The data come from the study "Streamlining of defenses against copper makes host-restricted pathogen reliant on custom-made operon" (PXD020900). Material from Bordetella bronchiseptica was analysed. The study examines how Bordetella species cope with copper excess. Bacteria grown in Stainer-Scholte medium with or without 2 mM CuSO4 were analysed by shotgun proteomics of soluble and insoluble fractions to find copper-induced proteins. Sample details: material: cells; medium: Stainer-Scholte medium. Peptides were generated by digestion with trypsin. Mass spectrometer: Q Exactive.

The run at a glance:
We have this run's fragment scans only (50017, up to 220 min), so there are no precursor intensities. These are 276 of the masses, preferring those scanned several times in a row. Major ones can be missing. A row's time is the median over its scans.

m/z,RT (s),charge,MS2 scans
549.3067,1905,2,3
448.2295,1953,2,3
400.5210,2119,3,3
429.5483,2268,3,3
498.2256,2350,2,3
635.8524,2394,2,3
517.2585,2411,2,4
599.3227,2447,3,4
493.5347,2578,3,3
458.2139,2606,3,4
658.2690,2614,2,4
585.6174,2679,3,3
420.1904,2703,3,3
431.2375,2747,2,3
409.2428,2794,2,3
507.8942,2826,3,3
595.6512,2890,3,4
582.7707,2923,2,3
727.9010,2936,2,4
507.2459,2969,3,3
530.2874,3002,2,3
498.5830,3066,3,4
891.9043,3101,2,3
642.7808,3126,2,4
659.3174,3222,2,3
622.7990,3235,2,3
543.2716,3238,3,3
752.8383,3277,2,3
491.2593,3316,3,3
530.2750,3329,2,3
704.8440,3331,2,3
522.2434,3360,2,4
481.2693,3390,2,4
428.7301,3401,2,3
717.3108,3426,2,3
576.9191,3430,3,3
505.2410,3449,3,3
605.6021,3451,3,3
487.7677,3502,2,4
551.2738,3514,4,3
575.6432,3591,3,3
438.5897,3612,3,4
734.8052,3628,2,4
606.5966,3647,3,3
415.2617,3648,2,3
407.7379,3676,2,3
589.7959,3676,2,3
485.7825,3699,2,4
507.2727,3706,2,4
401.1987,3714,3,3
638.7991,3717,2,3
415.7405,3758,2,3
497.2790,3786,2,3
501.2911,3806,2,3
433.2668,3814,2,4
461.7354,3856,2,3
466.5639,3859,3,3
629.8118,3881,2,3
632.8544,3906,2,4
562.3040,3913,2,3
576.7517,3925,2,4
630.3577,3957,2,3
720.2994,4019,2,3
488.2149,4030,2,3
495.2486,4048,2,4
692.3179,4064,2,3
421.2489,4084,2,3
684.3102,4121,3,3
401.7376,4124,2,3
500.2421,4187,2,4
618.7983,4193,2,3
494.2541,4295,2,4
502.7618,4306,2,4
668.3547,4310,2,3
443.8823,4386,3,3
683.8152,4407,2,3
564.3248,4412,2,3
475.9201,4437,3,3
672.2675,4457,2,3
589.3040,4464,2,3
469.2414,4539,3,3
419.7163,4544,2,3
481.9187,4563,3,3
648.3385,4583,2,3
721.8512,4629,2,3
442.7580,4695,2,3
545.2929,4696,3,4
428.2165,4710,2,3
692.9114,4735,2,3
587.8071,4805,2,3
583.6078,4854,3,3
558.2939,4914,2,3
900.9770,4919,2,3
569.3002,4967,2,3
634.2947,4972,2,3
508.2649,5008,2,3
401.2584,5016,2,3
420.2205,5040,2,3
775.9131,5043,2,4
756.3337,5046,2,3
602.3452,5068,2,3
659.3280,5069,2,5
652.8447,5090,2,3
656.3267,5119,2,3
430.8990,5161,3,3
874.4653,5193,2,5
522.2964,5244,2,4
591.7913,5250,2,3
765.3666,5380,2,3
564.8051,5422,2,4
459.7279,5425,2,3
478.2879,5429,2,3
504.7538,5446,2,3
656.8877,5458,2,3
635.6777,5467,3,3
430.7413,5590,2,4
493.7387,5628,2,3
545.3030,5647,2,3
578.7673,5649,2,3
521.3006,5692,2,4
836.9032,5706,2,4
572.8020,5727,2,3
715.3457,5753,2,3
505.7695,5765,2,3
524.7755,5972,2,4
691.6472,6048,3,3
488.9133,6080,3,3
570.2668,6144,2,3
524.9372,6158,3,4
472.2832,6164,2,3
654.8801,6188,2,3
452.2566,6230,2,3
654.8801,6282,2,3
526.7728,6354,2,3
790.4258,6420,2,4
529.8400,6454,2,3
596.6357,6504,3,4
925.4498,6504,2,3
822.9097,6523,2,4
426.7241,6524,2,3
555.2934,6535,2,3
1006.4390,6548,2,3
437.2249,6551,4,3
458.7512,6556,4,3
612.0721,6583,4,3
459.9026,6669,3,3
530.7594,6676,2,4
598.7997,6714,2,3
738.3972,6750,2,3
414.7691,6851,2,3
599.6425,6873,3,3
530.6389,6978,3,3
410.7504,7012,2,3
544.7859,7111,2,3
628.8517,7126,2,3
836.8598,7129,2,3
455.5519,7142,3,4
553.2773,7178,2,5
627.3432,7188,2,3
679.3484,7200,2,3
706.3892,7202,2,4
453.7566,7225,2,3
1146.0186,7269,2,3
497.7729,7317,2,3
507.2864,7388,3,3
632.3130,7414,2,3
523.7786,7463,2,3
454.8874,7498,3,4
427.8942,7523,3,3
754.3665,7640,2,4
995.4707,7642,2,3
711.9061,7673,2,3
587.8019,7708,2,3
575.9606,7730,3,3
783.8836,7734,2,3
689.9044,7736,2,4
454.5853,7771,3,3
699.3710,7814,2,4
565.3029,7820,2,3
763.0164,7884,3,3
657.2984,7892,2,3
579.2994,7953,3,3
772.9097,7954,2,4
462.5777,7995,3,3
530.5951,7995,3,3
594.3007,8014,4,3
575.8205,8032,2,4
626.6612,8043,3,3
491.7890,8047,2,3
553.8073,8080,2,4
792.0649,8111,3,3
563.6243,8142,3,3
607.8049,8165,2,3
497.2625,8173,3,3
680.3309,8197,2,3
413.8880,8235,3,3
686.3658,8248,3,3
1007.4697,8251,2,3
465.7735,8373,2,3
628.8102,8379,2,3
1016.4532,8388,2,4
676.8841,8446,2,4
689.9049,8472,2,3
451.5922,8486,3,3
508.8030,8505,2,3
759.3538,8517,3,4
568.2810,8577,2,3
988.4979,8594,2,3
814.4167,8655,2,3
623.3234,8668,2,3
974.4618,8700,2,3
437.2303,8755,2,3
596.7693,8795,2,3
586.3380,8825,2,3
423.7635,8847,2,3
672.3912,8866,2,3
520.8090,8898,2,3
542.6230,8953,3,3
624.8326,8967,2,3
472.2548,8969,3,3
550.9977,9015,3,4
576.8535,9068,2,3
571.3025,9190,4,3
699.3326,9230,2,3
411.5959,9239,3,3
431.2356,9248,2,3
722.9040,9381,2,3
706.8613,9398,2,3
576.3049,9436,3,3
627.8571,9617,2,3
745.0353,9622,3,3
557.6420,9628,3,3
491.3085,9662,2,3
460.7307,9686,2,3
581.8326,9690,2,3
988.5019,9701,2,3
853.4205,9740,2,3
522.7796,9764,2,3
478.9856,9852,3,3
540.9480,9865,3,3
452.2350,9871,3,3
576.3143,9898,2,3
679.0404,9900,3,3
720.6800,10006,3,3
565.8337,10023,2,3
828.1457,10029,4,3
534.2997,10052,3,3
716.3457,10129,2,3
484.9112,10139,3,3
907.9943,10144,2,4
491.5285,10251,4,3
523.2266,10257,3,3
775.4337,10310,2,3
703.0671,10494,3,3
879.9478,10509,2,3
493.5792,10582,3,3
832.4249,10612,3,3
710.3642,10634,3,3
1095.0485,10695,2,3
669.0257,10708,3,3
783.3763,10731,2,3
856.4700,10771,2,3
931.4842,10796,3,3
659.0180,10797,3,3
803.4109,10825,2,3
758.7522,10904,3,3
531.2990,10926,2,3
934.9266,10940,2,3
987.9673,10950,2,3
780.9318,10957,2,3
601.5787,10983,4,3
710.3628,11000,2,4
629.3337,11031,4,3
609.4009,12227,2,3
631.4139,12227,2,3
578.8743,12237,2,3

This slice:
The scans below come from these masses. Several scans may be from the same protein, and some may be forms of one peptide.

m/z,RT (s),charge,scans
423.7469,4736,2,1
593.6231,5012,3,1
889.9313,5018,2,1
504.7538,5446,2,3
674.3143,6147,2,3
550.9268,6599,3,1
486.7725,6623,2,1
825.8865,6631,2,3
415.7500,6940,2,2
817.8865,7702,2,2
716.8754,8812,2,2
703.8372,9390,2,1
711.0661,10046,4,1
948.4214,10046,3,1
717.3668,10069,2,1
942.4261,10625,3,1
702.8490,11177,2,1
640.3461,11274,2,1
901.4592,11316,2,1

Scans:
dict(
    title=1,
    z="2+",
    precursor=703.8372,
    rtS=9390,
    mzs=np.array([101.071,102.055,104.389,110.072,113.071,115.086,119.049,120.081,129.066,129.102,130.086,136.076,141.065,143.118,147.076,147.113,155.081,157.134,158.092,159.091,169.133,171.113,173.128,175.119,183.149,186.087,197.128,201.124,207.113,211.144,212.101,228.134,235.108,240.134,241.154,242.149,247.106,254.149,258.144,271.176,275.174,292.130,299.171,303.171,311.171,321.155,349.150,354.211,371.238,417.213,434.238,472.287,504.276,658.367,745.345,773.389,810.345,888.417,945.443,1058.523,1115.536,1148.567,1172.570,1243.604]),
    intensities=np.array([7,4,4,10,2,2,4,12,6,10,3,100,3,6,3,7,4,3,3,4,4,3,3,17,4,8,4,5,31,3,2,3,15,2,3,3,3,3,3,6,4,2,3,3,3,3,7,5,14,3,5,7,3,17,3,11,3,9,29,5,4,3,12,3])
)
Candidate: YAGGLGN[Deamidated]DWTPVR, 99%
Ion assignments: 175.119 y1, 371.238 y3, 472.287 y4, 658.367 y5, 773.389 y6, 888.417 y7, 945.443 y8, 1058.523 y9, 1115.536 y10, 1172.570 y11, 1243.604 y12, 235.108 b2, 292.130 b3, 349.150 b4, 158.092 y1-NH3, 354.211 y3-NH3, 207.113 a2, 321.155 a4, 101.071 internal-AG-CO, 129.066 internal-AG, 143.118 internal-GL-CO, 169.133 internal-PV-CO, 171.113 internal-GL, 186.087 internal-AGG, 197.128 internal-PV, 228.134 internal-GGL, 299.171 internal-AGGL, 136.076 Y immonium, 159.091 W immonium

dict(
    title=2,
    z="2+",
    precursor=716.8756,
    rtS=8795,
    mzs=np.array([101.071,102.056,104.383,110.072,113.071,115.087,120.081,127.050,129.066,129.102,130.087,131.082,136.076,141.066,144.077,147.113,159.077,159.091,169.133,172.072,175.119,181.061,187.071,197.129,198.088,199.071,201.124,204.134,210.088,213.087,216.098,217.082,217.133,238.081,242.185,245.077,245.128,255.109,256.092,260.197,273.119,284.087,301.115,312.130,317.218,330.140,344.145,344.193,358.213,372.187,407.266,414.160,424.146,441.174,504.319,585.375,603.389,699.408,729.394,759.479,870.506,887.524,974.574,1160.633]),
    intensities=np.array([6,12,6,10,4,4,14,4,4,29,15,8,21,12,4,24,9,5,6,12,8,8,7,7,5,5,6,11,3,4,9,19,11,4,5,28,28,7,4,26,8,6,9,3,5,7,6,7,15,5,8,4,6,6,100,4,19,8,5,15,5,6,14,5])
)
Candidate: GTNGESQGVVPFLK, 99%
Ion assignments: 147.113 y1, 260.197 y2, 407.266 y3, 504.319 y4, 603.389 y5, 759.479 y7, 974.574 y9, 1160.633 y11, 159.077 b2, 273.119 b3, 330.140 b4, 129.102 y1-H2O, 130.087 y1-NH3, 242.185 y2-H2O, 870.506 y8-NH3, 141.066 b2-H2O, 255.109 b3-H2O, 256.092 b3-NH3, 312.130 b4-H2O, 441.174 b5-H2O, 131.082 a2, 245.128 a3, 144.077 internal-NG-CO, 169.133 internal-VP-CO, 172.072 internal-NG, 187.071 internal-GE, 197.129 internal-VP, 198.088 internal-TN-H2O, 199.071 internal-ES-H2O, 216.098 internal-TN, 217.082 internal-ES, 301.115 internal-NGE, 358.213 internal-PFL, 372.187 internal-SQGV, 101.071 Q immonium, 102.056 E immonium, 120.081 F immonium

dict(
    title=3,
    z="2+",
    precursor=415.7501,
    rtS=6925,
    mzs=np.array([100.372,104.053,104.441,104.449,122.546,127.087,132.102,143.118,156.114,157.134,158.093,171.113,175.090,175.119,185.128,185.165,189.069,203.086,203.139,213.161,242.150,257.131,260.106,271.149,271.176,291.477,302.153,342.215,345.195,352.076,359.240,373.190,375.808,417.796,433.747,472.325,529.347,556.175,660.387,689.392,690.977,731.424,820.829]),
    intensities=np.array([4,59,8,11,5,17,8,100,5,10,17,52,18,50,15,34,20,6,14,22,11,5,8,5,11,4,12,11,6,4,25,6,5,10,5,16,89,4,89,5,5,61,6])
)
Candidate: VAMGLALR, 99%
Ion assignments: 175.119 y1, 359.240 y3, 472.325 y4, 529.347 y5, 660.387 y6, 731.424 y7, 171.113 b2, 302.153 b3, 158.093 y1-NH3, 271.176 y2-NH3, 342.215 y3-NH3, 143.118 a2, 157.134 internal-LA-CO, 175.090 internal-AM-CO, 185.128 internal-LA, 189.069 internal-MG, 203.086 internal-AM, 242.150 internal-GLA, 260.106 internal-AMG, 373.190 internal-AMGL, 104.053 M immonium

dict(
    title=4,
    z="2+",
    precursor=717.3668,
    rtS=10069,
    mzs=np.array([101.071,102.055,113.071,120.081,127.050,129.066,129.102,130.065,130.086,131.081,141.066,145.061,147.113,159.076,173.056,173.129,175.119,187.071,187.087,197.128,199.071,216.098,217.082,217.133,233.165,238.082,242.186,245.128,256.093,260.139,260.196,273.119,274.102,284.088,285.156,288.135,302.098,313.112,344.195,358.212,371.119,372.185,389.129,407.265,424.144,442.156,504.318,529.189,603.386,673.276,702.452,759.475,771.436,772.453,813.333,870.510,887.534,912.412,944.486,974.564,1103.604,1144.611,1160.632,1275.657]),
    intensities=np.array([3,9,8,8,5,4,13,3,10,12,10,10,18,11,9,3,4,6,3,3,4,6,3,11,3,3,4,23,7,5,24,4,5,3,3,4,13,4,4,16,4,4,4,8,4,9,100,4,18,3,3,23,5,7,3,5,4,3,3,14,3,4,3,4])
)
Relative to scan 2, the neutral mass is about 0.98 Da heavier. Recurring here: scan 2's y1, y2, y3, y4, y5, y7, y9 and y11. Moved by the same mass: scan 2's b3 to 274.102.
Candidate: GTN[Deamidated]GESQGVVPFLK, 99%
Ion assignments: 147.113 y1, 260.196 y2, 407.265 y3, 504.318 y4, 603.386 y5, 702.452 y6, 759.475 y7, 887.534 y8, 974.564 y9, 1103.604 y10, 1160.632 y11, 1275.657 y12, 159.076 b2, 274.102 b3, 129.102 y1-H2O, 130.086 y1-NH3, 242.186 y2-H2O, 870.510 y8-NH3, 141.066 b2-H2O, 256.093 b3-H2O, 313.112 b4-H2O, 442.156 b5-H2O, 529.189 b6-H2O, 813.333 b9-H2O, 912.412 b10-H2O, 131.081 a2, 145.061 internal-N[Deamidated]G-CO, 173.056 internal-N[Deamidated]G, 187.071 internal-GE, 197.128 internal-VP, 199.071 internal-TN[Deamidated]-H2O, 216.098 internal-SQ, 217.082 internal-TN[Deamidated], 217.133 internal-PF-CO, 245.128 internal-PF, 273.119 internal-SQG, 284.088 internal-N[Deamidated]GE-H2O, 285.156 internal-QGV, 302.098 internal-N[Deamidated]GE, 344.195 internal-VPF, 358.212 internal-PFL, 372.185 internal-SQGV, 389.129 internal-N[Deamidated]GES, 101.071 Q immonium, 102.055 E immonium, 120.081 F immonium

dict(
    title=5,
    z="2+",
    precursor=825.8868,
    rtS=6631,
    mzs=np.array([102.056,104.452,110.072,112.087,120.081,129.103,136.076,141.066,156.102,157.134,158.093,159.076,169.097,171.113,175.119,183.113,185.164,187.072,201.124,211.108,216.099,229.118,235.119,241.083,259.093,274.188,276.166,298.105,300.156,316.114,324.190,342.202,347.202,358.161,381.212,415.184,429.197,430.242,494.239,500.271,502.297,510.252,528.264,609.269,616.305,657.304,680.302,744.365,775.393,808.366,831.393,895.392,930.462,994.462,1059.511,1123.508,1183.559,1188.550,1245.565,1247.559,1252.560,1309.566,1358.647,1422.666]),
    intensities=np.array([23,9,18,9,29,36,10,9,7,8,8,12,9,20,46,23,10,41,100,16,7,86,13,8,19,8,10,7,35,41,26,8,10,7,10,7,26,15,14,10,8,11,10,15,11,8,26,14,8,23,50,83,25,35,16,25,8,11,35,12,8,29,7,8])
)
Candidate: EVLGEEVSQADM[Oxidation]ATR, 99%
Ion assignments: 175.119 y1, 276.166 y2, 347.202 y3, 494.239 y4, 609.269 y5, 680.302 y6, 808.366 y7, 895.392 y8, 994.462 y9, 1123.508 y10, 1252.560 y11, 1309.566 y12, 1422.666 y13, 229.118 b2, 342.202 b3, 528.264 b5, 657.304 b6, 158.093 y1-NH3, 430.242 y4-CH4SO, 616.305 y6-CH4SO, 744.365 y7-CH4SO, 831.393 y8-CH4SO, 930.462 y9-CH4SO, 1059.511 y10-CH4SO, 1188.550 y11-CH4SO, 1245.565 y12-CH4SO, 1358.647 y13-CH4SO, 211.108 b2-H2O, 324.190 b3-H2O, 381.212 b4-H2O, 510.252 b5-H2O, 102.056 a1, 201.124 a2, 500.271 a5, 159.076 internal-GE-CO, 171.113 internal-LG, 187.072 internal-GE, 216.099 internal-SQ, 241.083 internal-EE-H2O, 259.093 internal-EE, 298.105 internal-GEE-H2O, 300.156 internal-LGE, 316.114 internal-GEE, 358.161 internal-EEV, 415.184 internal-GEEV, 429.197 internal-LGEE, 112.087 R-NH3 immonium

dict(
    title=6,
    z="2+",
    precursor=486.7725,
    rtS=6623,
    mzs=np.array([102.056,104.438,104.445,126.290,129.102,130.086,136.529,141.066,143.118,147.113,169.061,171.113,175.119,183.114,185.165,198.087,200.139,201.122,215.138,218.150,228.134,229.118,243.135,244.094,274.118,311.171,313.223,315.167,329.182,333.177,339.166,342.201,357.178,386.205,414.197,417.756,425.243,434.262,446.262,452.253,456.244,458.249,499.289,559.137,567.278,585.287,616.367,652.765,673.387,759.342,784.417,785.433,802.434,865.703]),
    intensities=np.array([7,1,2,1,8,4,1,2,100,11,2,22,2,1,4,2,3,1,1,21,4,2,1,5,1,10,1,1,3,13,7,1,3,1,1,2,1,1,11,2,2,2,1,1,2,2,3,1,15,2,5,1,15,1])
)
Candidate: GIEGGLLDAK, 99%
Ion assignments: 147.113 y1, 218.150 y2, 333.177 y3, 446.262 y4, 616.367 y6, 673.387 y7, 802.434 y8, 171.113 b2, 357.178 b4, 414.197 b5, 129.102 y1-H2O, 130.086 y1-NH3, 200.139 y2-H2O, 201.122 y2-NH3, 315.167 y3-H2O, 784.417 y8-H2O, 339.166 b4-H2O, 143.118 a2, 329.182 a4, 386.205 a5, 215.138 internal-IE-CO, 228.134 internal-GGL, 229.118 internal-LD, 243.135 internal-IE, 244.094 internal-EGG, 342.201 internal-LLD, 102.056 E immonium

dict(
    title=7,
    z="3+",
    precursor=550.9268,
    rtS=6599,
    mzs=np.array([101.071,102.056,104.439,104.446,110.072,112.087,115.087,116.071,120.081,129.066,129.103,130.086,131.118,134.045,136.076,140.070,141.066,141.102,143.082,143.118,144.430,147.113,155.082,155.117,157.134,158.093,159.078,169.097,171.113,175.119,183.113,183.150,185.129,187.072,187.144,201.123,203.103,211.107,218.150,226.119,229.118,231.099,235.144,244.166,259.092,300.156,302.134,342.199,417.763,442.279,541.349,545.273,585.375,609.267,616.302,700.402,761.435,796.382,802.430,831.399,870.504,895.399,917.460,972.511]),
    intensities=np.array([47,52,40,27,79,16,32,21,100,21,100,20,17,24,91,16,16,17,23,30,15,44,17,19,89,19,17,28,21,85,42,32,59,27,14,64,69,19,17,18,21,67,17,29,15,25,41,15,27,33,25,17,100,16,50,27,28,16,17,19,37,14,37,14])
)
Same neutral mass as scan 5, at another charge. Recurring here: scan 5's b2, b3, y1, y5 and y8.
Candidate: EVLGEEVSQADM[Oxidation]ATR, 90%
Ion assignments: 175.119 y1, 609.267 y5, 895.399 y8, 229.118 b2, 342.199 b3, 158.093 y1-NH3, 616.302 y6-CH4SO, 831.399 y8-CH4SO, 211.107 b2-H2O, 102.056 a1, 201.123 a2, 101.071 Q immonium, 112.087 R-NH3 immonium

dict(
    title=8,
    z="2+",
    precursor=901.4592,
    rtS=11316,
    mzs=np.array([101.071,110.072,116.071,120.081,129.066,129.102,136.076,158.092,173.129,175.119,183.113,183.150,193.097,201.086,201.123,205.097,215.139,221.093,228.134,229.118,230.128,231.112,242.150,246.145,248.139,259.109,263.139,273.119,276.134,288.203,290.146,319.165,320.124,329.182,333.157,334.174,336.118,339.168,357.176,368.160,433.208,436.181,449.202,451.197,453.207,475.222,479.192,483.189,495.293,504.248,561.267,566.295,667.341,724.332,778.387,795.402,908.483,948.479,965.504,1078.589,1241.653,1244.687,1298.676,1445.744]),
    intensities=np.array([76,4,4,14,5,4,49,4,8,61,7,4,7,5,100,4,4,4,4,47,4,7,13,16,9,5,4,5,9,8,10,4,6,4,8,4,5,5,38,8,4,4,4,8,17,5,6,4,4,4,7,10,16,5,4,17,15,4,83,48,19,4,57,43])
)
Candidate: DLQFGYLGLQTLYDR, 99%
Ion assignments: 175.119 y1, 290.146 y2, 453.207 y3, 566.295 y4, 667.341 y5, 795.402 y6, 908.483 y7, 965.504 y8, 1078.589 y9, 1241.653 y10, 1298.676 y11, 1445.744 y12, 229.118 b2, 357.176 b3, 504.248 b4, 561.267 b5, 724.332 b6, 158.092 y1-NH3, 273.119 y2-NH3, 436.181 y3-NH3, 948.479 y8-NH3, 339.168 b3-H2O, 201.123 a2, 329.182 a3, 193.097 internal-GY-CO, 205.097 internal-FG, 215.139 internal-TL, 221.093 internal-GY, 242.150 internal-LQ, 248.139 internal-QF-CO, 276.134 internal-QF, 333.157 internal-QFG, 334.174 internal-GYL, 368.160 internal-FGY, 101.071 Q immonium, 120.081 F immonium, 136.076 Y immonium

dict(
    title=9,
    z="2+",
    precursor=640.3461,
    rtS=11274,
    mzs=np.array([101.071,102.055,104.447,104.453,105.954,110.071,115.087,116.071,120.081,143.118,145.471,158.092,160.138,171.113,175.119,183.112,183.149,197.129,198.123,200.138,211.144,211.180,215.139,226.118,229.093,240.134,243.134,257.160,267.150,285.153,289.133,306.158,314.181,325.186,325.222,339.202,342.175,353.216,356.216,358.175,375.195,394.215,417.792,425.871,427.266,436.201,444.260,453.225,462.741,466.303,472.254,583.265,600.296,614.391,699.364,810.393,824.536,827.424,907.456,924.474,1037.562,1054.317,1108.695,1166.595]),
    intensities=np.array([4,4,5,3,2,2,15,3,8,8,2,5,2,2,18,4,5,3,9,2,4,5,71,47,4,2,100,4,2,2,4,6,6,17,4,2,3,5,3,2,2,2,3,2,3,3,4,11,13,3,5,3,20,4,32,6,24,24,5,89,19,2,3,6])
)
Candidate: IELPQVFFMR, 99%
Ion assignments: 175.119 y1, 306.158 y2, 453.225 y3, 600.296 y4, 699.364 y5, 827.424 y6, 924.474 y7, 462.741 y7^2, 1037.562 y8, 1166.595 y9, 243.134 b2, 356.216 b3, 158.092 y1-NH3, 289.133 y2-NH3, 436.201 y3-NH3, 583.265 y4-NH3, 810.393 y6-NH3, 907.456 y7-NH3, 215.139 a2, 183.149 internal-LP-CO, 198.123 internal-PQ-CO, 211.144 internal-LP, 226.118 internal-PQ, 325.186 internal-PQV, 339.202 internal-LPQ, 394.215 internal-VFF, 472.254 internal-PQVF, 101.071 Q immonium, 102.055 E immonium, 120.081 F immonium

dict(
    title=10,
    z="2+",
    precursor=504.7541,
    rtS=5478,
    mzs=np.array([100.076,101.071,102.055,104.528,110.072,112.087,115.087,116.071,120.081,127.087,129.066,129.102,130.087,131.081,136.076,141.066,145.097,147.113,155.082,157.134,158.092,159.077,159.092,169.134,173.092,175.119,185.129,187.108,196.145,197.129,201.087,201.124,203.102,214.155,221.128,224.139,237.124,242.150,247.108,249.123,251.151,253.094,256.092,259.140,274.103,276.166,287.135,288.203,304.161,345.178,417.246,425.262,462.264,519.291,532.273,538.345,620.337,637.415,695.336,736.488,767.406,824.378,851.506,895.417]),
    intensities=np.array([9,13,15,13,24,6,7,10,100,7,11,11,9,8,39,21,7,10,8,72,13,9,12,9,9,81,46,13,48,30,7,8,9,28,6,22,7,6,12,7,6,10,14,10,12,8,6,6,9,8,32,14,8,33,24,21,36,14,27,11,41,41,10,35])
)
Candidate: LAEYDLER, 99%
Ion assignments: 175.119 y1, 304.161 y2, 417.246 y3, 532.273 y4, 695.336 y5, 824.378 y6, 895.417 y7, 185.129 b2, 158.092 y1-NH3, 287.135 y2-NH3, 157.134 a2, 102.055 E immonium, 112.087 R-NH3 immonium, 136.076 Y immonium

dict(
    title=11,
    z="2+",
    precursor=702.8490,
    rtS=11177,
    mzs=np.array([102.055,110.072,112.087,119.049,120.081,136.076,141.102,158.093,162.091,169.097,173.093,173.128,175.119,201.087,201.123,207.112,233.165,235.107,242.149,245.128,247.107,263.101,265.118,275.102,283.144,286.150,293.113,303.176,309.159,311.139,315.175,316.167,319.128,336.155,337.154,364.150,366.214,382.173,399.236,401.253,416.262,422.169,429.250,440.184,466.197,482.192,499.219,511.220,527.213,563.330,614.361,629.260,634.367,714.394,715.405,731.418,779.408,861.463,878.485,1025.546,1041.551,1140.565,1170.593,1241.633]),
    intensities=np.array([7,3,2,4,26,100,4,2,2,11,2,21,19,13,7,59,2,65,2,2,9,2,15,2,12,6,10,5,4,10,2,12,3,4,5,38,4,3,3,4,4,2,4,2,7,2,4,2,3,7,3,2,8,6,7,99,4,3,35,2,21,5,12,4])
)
Candidate: YAEYFPAFIQR, 99%
Ion assignments: 175.119 y1, 303.176 y2, 416.262 y3, 563.330 y4, 634.367 y5, 731.418 y6, 366.214 y6^2, 878.485 y7, 1041.551 y8, 1170.593 y9, 1241.633 y10, 235.107 b2, 364.150 b3, 527.213 b4, 158.093 y1-NH3, 286.150 y2-NH3, 399.236 y3-NH3, 714.394 y6-NH3, 861.463 y7-NH3, 207.112 a2, 336.155 a3, 499.219 a4, 141.102 internal-PA-CO, 169.097 internal-PA, 173.093 internal-AE-CO, 201.087 internal-AE, 242.149 internal-IQ, 245.128 internal-FP, 265.118 internal-EY-CO, 275.102 internal-EY-H2O, 283.144 internal-YF-CO, 293.113 internal-EY, 311.139 internal-YF, 316.167 internal-FPA, 422.169 internal-EYF-H2O, 429.250 internal-PAFI, 440.184 internal-EYF, 511.220 internal-AEYF, 102.055 E immonium, 112.087 R-NH3 immonium, 120.081 F immonium, 136.076 Y immonium

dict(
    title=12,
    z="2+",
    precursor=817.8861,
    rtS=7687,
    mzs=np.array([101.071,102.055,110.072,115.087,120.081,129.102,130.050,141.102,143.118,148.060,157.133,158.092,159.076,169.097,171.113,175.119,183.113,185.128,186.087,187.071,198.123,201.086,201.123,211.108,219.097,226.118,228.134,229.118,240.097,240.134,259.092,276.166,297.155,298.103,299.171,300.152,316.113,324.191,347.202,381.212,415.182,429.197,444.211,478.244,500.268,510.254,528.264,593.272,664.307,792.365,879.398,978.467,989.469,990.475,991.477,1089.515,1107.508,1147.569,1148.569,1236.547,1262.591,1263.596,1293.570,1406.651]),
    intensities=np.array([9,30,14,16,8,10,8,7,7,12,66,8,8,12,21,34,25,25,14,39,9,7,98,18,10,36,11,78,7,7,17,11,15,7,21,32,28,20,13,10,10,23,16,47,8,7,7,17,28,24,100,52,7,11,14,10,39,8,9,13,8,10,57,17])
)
Against scan 7, this peptide measures about 16.00 Da lighter. The peaks in common include scan 7's b2 and y1. Moved by the same mass: scan 7's y5 to 593.272, y8 to 879.398.
Candidate: EVLGEEVSQADMATR, 99%
Ion assignments: 175.119 y1, 276.166 y2, 347.202 y3, 478.244 y4, 593.272 y5, 664.307 y6, 792.365 y7, 879.398 y8, 978.467 y9, 1107.508 y10, 1236.547 y11, 1293.570 y12, 1406.651 y13, 229.118 b2, 528.264 b5, 158.092 y1-NH3, 211.108 b2-H2O, 324.191 b3-H2O, 381.212 b4-H2O, 510.254 b5-H2O, 102.055 a1, 201.123 a2, 500.268 a5, 143.118 internal-LG-CO, 159.076 internal-GE-CO, 171.113 internal-LG, 187.071 internal-GE, 259.092 internal-EE, 298.103 internal-GEE-H2O, 300.152 internal-LGE, 316.113 internal-GEE, 415.182 internal-GEEV, 429.197 internal-LGEE, 444.211 internal-EVSQ, 101.071 Q immonium

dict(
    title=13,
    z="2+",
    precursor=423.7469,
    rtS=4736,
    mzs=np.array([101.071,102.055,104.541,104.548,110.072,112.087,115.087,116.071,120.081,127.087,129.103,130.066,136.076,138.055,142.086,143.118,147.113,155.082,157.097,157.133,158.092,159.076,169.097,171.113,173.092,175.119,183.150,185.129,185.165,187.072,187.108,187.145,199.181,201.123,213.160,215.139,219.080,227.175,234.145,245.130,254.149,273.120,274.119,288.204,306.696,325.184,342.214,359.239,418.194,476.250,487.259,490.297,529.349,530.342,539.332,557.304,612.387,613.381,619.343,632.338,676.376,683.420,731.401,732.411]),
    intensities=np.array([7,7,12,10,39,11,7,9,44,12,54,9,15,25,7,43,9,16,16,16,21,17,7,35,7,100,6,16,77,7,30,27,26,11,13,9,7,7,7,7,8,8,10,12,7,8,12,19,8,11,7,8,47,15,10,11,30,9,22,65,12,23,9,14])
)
Compared with scan 3, this peptide measures about 15.99 Da heavier. Recurring here: that scan's b2, y1, y3 and y5. Moved by the same mass: that scan's y6 to 676.376.
Candidate: VAM[Oxidation]GLALR, 99%
Ion assignments: 175.119 y1, 288.204 y2, 359.239 y3, 529.349 y5, 676.376 y6, 171.113 b2, 158.092 y1-NH3, 342.214 y3-NH3, 612.387 y6-CH4SO, 683.420 y7-CH4SO, 254.149 b3-CH4SO, 143.118 a2, 112.087 R-NH3 immonium

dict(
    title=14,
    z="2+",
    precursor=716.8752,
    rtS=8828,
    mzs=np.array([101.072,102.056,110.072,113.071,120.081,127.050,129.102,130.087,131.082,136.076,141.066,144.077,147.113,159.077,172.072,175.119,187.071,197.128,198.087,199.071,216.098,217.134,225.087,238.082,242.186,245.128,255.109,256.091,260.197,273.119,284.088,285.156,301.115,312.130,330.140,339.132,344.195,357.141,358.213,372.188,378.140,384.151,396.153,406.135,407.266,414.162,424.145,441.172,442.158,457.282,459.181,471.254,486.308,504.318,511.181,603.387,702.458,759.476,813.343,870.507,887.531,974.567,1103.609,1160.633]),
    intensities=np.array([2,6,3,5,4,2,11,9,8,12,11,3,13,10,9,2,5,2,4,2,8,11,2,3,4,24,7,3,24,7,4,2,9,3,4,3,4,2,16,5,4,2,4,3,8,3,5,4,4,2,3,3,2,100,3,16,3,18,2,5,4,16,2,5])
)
The same precursor as scan 2. The peaks in common include scan 2's y1, y2, y3, y4, y5, y7, y9 and y11.
Candidate: GTNGESQGVVPFLK, 99%
Ion assignments: 147.113 y1, 260.197 y2, 407.266 y3, 504.318 y4, 603.387 y5, 702.458 y6, 759.476 y7, 887.531 y8, 974.567 y9, 1103.609 y10, 1160.633 y11, 159.077 b2, 273.119 b3, 330.140 b4, 459.181 b5, 129.102 y1-H2O, 130.087 y1-NH3, 242.186 y2-H2O, 486.308 y4-H2O, 870.507 y8-NH3, 141.066 b2-H2O, 255.109 b3-H2O, 256.091 b3-NH3, 312.130 b4-H2O, 441.172 b5-H2O, 442.158 b5-NH3, 813.343 b9-NH3, 131.082 a2, 144.077 internal-NG-CO, 172.072 internal-NG, 187.071 internal-GE, 197.128 internal-VP, 198.087 internal-TN-H2O, 216.098 internal-TN, 217.134 internal-PF-CO, 245.128 internal-PF, 285.156 internal-QGV, 301.115 internal-NGE, 344.195 internal-VPF, 358.213 internal-PFL, 372.188 internal-SQGV, 457.282 internal-VPFL, 101.072 Q immonium, 102.056 E immonium, 120.081 F immonium

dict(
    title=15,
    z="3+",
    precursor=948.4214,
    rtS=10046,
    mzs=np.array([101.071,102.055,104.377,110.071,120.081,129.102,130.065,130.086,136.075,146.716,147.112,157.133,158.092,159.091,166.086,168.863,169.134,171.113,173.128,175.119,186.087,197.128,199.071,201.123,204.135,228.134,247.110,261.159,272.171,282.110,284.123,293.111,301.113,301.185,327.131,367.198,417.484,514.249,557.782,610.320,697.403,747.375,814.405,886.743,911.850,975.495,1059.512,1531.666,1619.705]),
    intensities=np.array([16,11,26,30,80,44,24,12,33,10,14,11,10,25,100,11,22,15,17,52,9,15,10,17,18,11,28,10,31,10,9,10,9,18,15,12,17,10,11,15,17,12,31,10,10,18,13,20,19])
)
Candidate: VM[Oxidation]ENGEWTLFSPSDC[Carbamidomethyl]PDLHDKYGK isolated at M+2, 60%; or VM[Oxidation]EN[Deamidated]GEWTLFSPSDC[Carbamidomethyl]PDLHDKYGK isolated at M+1, 30%
Ion assignments (first sequence): 147.112 y1, 204.135 y2, 367.198 y3, 610.320 y5, 747.375 y6, 975.495 y8, 1531.666 y13, 247.110 b2, 129.102 y1-H2O, 130.086 y1-NH3, 301.113 internal-ENG, 102.055 E immonium, 110.071 H immonium, 120.081 F immonium, 136.075 Y immonium, 159.091 W immonium

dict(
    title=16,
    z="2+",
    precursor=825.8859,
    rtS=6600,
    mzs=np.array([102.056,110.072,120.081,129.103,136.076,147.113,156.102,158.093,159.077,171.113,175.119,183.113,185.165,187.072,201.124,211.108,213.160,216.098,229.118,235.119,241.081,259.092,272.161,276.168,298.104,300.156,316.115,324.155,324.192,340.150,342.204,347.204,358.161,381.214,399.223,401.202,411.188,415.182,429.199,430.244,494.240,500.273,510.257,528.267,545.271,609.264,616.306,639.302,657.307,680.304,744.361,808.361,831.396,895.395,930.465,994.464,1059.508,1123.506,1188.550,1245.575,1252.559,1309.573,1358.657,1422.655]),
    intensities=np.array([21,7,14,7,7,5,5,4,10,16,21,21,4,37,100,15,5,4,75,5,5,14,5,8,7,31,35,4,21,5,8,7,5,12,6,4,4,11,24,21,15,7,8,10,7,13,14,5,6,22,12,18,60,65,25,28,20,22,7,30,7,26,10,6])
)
The same neutral mass as scan 7, in a different charge state and at about the same time. Recurring here: scan 7's b2, b3, y1, y5 and y8.
Candidate: EVLGEEVSQADM[Oxidation]ATR, 99%
Ion assignments: 175.119 y1, 276.168 y2, 347.204 y3, 494.240 y4, 609.264 y5, 680.304 y6, 808.361 y7, 895.395 y8, 994.464 y9, 1123.506 y10, 1252.559 y11, 1309.573 y12, 1422.655 y13, 229.118 b2, 342.204 b3, 399.223 b4, 528.267 b5, 657.307 b6, 158.093 y1-NH3, 430.244 y4-CH4SO, 545.271 y5-CH4SO, 616.306 y6-CH4SO, 744.361 y7-CH4SO, 831.396 y8-CH4SO, 930.465 y9-CH4SO, 1059.508 y10-CH4SO, 1188.550 y11-CH4SO, 1245.575 y12-CH4SO, 1358.657 y13-CH4SO, 211.108 b2-H2O, 324.192 b3-H2O, 381.214 b4-H2O, 510.257 b5-H2O, 639.302 b6-H2O, 102.056 a1, 201.124 a2, 500.273 a5, 159.077 internal-GE-CO, 171.113 internal-LG, 185.165 internal-VL-CO, 187.072 internal-GE, 213.160 internal-VL, 216.098 internal-SQ, 241.081 internal-EE-H2O, 259.092 internal-EE, 298.104 internal-GEE-H2O, 300.156 internal-LGE, 316.115 internal-GEE, 340.150 internal-EEV-H2O, 358.161 internal-EEV, 415.182 internal-GEEV, 429.199 internal-LGEE

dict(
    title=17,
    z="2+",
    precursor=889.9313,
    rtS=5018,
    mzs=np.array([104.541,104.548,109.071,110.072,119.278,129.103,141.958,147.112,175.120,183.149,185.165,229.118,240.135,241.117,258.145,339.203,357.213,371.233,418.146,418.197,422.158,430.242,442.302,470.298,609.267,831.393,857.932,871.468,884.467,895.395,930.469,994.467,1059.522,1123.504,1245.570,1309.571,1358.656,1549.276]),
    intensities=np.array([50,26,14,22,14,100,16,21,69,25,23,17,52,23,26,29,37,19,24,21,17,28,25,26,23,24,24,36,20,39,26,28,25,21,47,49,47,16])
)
Relative to scan 5, this peptide measures about 128.09 Da heavier. The peaks in common include scan 5's y1, y5, y8, y9, y10 and y12. Moved by the same mass: that scan's b2 to 357.213 (b3 here), b3 to 470.298 (b4 here).
Candidate: KEVLGEEVSQADM[Oxidation]ATR, 99%
Ion assignments: 175.120 y1, 609.267 y5, 895.395 y8, 994.467 y9, 1123.504 y10, 1309.571 y12, 258.145 b2, 357.213 b3, 470.298 b4, 884.467 b8, 430.242 y4-CH4SO, 831.393 y8-CH4SO, 930.469 y9-CH4SO, 1245.570 y12-CH4SO, 1358.656 y13-CH4SO, 240.135 b2-H2O, 241.117 b2-NH3, 339.203 b3-H2O, 442.302 a4, 857.932 prec-CH4SO^2

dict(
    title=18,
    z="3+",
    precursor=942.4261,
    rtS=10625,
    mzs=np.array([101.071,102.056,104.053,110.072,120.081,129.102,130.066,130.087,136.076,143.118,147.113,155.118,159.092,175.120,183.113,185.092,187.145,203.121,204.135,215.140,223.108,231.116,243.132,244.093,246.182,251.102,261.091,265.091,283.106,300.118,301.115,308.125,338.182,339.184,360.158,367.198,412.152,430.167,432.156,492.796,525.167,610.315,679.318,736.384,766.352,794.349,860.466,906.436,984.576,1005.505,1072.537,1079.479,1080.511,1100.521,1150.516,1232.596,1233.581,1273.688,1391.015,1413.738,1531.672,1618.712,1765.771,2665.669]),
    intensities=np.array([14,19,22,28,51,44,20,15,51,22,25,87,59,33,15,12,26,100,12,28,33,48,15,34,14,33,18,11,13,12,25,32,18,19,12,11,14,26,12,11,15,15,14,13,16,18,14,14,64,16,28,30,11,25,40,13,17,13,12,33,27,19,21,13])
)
Candidate: VMENGEWTLFSPSDC[Carbamidomethyl]PDLHDKYGK, 99%
Ion assignments: 147.113 y1, 204.135 y2, 367.198 y3, 610.315 y5, 860.466 y7, 1072.537 y9, 1232.596 y10, 1531.672 y13, 766.352 y13^2, 1618.712 y14, 1765.771 y15, 231.116 b2, 360.158 b3, 129.102 y1-H2O, 130.087 y1-NH3, 203.121 a2, 300.118 internal-PSD, 301.115 internal-ENG, 432.156 internal-MENG, 102.056 E immonium, 104.053 M immonium, 110.072 H immonium, 120.081 F immonium, 136.076 Y immonium, 159.092 W immonium

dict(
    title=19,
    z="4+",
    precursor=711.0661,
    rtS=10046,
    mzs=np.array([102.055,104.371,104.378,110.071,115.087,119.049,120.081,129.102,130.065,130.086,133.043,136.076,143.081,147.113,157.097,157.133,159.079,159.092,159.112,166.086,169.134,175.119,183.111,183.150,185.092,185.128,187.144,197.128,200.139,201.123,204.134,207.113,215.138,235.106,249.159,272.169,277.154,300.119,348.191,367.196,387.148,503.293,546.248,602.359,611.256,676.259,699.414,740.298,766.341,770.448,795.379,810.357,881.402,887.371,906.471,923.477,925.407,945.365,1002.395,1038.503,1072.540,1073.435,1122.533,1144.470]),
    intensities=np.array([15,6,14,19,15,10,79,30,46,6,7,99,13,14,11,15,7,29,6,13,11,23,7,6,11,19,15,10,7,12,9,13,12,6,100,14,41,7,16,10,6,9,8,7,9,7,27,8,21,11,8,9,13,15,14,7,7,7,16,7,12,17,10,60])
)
Compared with scan 18, this peptide measures about 15.98 Da heavier. Recurring here: scan 18's y1, y2, y3, y9 and y13^2.
Candidate: VM[Oxidation]ENGEWTLFSPSDC[Carbamidomethyl]PDLHDKYGK, 90%
Ion assignments: 147.113 y1, 204.134 y2, 367.196 y3, 1072.540 y9, 766.341 y13^2, 676.259 b6, 129.102 y1-H2O, 130.086 y1-NH3, 183.111 b2-CH4SO, 945.365 b8-H2O, 300.119 internal-PSD, 387.148 internal-SPSD, 102.055 E immonium, 110.071 H immonium, 120.081 F immonium, 133.043 C(cam) immonium, 136.076 Y immonium, 159.092 W immonium
Likely also present: YIAADFEEC[Carbamidomethyl]FR, 2+, precursor 710.81. Ions: 175.119 y1, 277.154 b2, 348.191 b3, 611.256 y4, 740.298 y5, 887.371 y6, 1002.395 y7, 1073.435 y8, 1144.470 y9

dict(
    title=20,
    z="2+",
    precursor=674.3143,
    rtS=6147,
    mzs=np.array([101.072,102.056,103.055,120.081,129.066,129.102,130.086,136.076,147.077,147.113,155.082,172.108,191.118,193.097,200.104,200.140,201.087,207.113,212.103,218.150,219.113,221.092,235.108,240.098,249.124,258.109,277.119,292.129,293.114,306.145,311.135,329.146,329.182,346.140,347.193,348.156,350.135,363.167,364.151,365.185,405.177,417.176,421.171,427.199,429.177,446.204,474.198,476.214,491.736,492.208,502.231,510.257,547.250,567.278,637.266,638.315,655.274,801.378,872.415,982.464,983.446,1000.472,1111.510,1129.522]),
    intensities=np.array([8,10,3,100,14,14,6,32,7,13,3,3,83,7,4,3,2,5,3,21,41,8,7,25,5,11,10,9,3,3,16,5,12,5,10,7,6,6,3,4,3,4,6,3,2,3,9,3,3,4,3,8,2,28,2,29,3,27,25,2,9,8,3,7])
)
Candidate: AFEQAYAGYEAK, 99%
Ion assignments: 147.113 y1, 218.150 y2, 347.193 y3, 510.257 y4, 567.278 y5, 638.315 y6, 801.378 y7, 872.415 y8, 1000.472 y9, 1129.522 y10, 219.113 b2, 348.156 b3, 476.214 b4, 547.250 b5, 129.102 y1-H2O, 130.086 y1-NH3, 200.140 y2-H2O, 329.182 y3-H2O, 982.464 y9-H2O, 983.446 y9-NH3, 491.736 y9-H2O^2, 1111.510 y10-H2O, 191.118 a2, 129.066 internal-AG, 172.108 internal-QA-CO, 193.097 internal-GY-CO, 200.104 internal-QA, 201.087 internal-EA, 207.113 internal-AY-CO, 221.092 internal-GY, 235.108 internal-AY, 240.098 internal-EQ-H2O, 249.124 internal-FE-CO, 258.109 internal-EQ, 277.119 internal-FE, 292.129 internal-YAG, 293.114 internal-YE, 306.145 internal-AYA, 311.135 internal-EQA-H2O, 329.146 internal-EQA, 346.140 internal-YEA-H2O, 350.135 internal-GYE, 363.167 internal-QAY, 364.151 internal-YEA, 405.177 internal-FEQ, 421.171 internal-AGYE, 492.208 internal-EQAY, 101.072 Q immonium, 102.056 E immonium, 120.081 F immonium, 136.076 Y immonium

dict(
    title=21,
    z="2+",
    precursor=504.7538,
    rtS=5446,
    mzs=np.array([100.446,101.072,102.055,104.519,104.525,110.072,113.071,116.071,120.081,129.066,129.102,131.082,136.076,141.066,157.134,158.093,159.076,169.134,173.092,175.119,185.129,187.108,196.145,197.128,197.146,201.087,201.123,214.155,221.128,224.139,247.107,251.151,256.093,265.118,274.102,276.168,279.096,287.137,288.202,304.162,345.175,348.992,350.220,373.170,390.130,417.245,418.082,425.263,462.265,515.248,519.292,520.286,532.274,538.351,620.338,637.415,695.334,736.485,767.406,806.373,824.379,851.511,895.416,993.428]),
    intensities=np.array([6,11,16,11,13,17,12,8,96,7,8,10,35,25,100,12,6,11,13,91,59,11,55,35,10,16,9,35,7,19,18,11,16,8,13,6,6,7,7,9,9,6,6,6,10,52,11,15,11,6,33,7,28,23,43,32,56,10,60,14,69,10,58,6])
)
Same precursor as scan 10. Recurring here: that scan's b2, y1, y2, y3, y4, y5, y6 and y7.
Candidate: LAEYDLER, 99%
Ion assignments: 175.119 y1, 304.162 y2, 417.245 y3, 532.274 y4, 695.334 y5, 824.379 y6, 895.416 y7, 185.129 b2, 158.093 y1-NH3, 287.137 y2-NH3, 515.248 y4-NH3, 806.373 y6-H2O, 157.134 a2, 173.092 internal-AE-CO, 201.087 internal-AE, 279.096 internal-YD, 102.055 E immonium, 136.076 Y immonium

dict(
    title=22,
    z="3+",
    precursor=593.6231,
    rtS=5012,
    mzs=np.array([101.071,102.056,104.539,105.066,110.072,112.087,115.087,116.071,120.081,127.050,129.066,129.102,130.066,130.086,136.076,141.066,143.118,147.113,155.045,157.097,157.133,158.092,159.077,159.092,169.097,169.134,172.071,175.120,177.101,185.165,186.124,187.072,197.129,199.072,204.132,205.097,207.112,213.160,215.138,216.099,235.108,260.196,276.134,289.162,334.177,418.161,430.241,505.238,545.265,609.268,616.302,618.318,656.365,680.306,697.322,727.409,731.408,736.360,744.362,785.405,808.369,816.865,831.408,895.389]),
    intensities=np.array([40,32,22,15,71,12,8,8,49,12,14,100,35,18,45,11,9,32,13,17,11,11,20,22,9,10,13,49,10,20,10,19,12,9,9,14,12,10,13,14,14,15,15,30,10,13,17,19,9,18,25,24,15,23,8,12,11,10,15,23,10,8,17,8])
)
Same neutral mass as scan 17, in a different charge state and at about the same time. The peaks in common include scan 17's y1, y5 and y8.
Candidate: KEVLGEEVSQADM[Oxidation]ATR, 90%
Ion assignments: 175.120 y1, 609.268 y5, 680.306 y6, 808.369 y7, 895.389 y8, 656.365 b6, 785.405 b7, 158.092 y1-NH3, 430.241 y4-CH4SO, 744.362 y7-CH4SO, 101.071 Q immonium, 102.056 E immonium, 112.087 R-NH3 immonium

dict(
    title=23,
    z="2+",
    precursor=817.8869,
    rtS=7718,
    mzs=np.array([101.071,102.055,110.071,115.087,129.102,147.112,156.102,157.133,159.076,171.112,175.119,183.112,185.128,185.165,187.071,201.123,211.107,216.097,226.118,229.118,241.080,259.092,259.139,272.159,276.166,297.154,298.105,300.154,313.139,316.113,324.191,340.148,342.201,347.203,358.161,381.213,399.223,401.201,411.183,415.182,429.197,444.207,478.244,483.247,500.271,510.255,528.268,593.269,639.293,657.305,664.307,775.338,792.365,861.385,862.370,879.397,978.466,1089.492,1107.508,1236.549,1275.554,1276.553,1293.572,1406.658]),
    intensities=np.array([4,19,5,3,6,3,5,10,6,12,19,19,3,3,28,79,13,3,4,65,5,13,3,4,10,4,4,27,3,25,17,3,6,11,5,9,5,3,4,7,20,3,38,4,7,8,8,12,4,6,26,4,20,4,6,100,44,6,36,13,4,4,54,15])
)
Same precursor as scan 12. Recurring here: that scan's y6, y7, y8, y9, y10, y11, y12 and y13.
Candidate: EVLGEEVSQADMATR, 99%
Ion assignments: 175.119 y1, 276.166 y2, 347.203 y3, 478.244 y4, 593.269 y5, 664.307 y6, 792.365 y7, 879.397 y8, 978.466 y9, 1107.508 y10, 1236.549 y11, 1293.572 y12, 1406.658 y13, 229.118 b2, 342.201 b3, 399.223 b4, 528.268 b5, 657.305 b6, 259.139 y2-NH3, 775.338 y7-NH3, 861.385 y8-H2O, 862.370 y8-NH3, 1089.492 y10-H2O, 1275.554 y12-H2O, 1276.553 y12-NH3, 211.107 b2-H2O, 324.191 b3-H2O, 381.213 b4-H2O, 510.255 b5-H2O, 639.293 b6-H2O, 102.055 a1, 201.123 a2, 500.271 a5, 159.076 internal-GE-CO, 171.112 internal-LG, 187.071 internal-GE, 216.097 internal-SQ, 241.080 internal-EE-H2O, 259.092 internal-EE, 298.105 internal-GEE-H2O, 300.154 internal-LGE, 316.113 internal-GEE, 340.148 internal-EEV-H2O, 358.161 internal-EEV, 415.182 internal-GEEV, 429.197 internal-LGEE, 444.207 internal-EVSQ, 101.071 Q immonium

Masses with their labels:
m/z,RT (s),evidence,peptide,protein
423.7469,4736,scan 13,VAM[Oxidation]GLALR,nrdA
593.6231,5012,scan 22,KEVLGEEVSQADM[Oxidation]ATR,nrdA
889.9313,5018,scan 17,KEVLGEEVSQADM[Oxidation]ATR,nrdA
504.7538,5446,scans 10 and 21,LAEYDLER,nrdA
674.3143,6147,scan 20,AFEQAYAGYEAK,nrdA
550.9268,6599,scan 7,EVLGEEVSQADM[Oxidation]ATR,nrdA
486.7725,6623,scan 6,GIEGGLLDAK,nrdA
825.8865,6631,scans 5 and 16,EVLGEEVSQADM[Oxidation]ATR,nrdA
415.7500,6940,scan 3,VAMGLALR,nrdA
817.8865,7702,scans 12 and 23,EVLGEEVSQADMATR,nrdA
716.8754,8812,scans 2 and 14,GTNGESQGVVPFLK,nrdA
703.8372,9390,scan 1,YAGGLGN[Deamidated]DWTPVR,nrdA
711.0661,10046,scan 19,VM[Oxidation]ENGEWTLFSPSDC[Carbamidomethyl]PDLHDKYGK,nrdA
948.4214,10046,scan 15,VM[Oxidation]ENGEWTLFSPSDC[Carbamidomethyl]PDLHDKYGK isolated at M+2 (uncertain),nrdA
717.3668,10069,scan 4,GTN[Deamidated]GESQGVVPFLK,nrdA
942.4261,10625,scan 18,VMENGEWTLFSPSDC[Carbamidomethyl]PDLHDKYGK,nrdA
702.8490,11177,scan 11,YAEYFPAFIQR,nrdA
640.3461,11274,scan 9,IELPQVFFMR,nrdA
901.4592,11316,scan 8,DLQFGYLGLQTLYDR,nrdA

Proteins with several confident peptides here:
- Scans 1, 2, 3, 4, 5, 6, 7, 8, 9, 10, 11, 12, 13, 14, 15, 16, 17, 18, 19, 20, 21, 22 and 23: 12 peptides of Ribonucleoside-diphosphate reductase (nrdA, A0A0H3LQT8). These scans cover residues 238-282, 292-306, 316-333, 398-410, 418-431 and 495-530 of its 975 residues.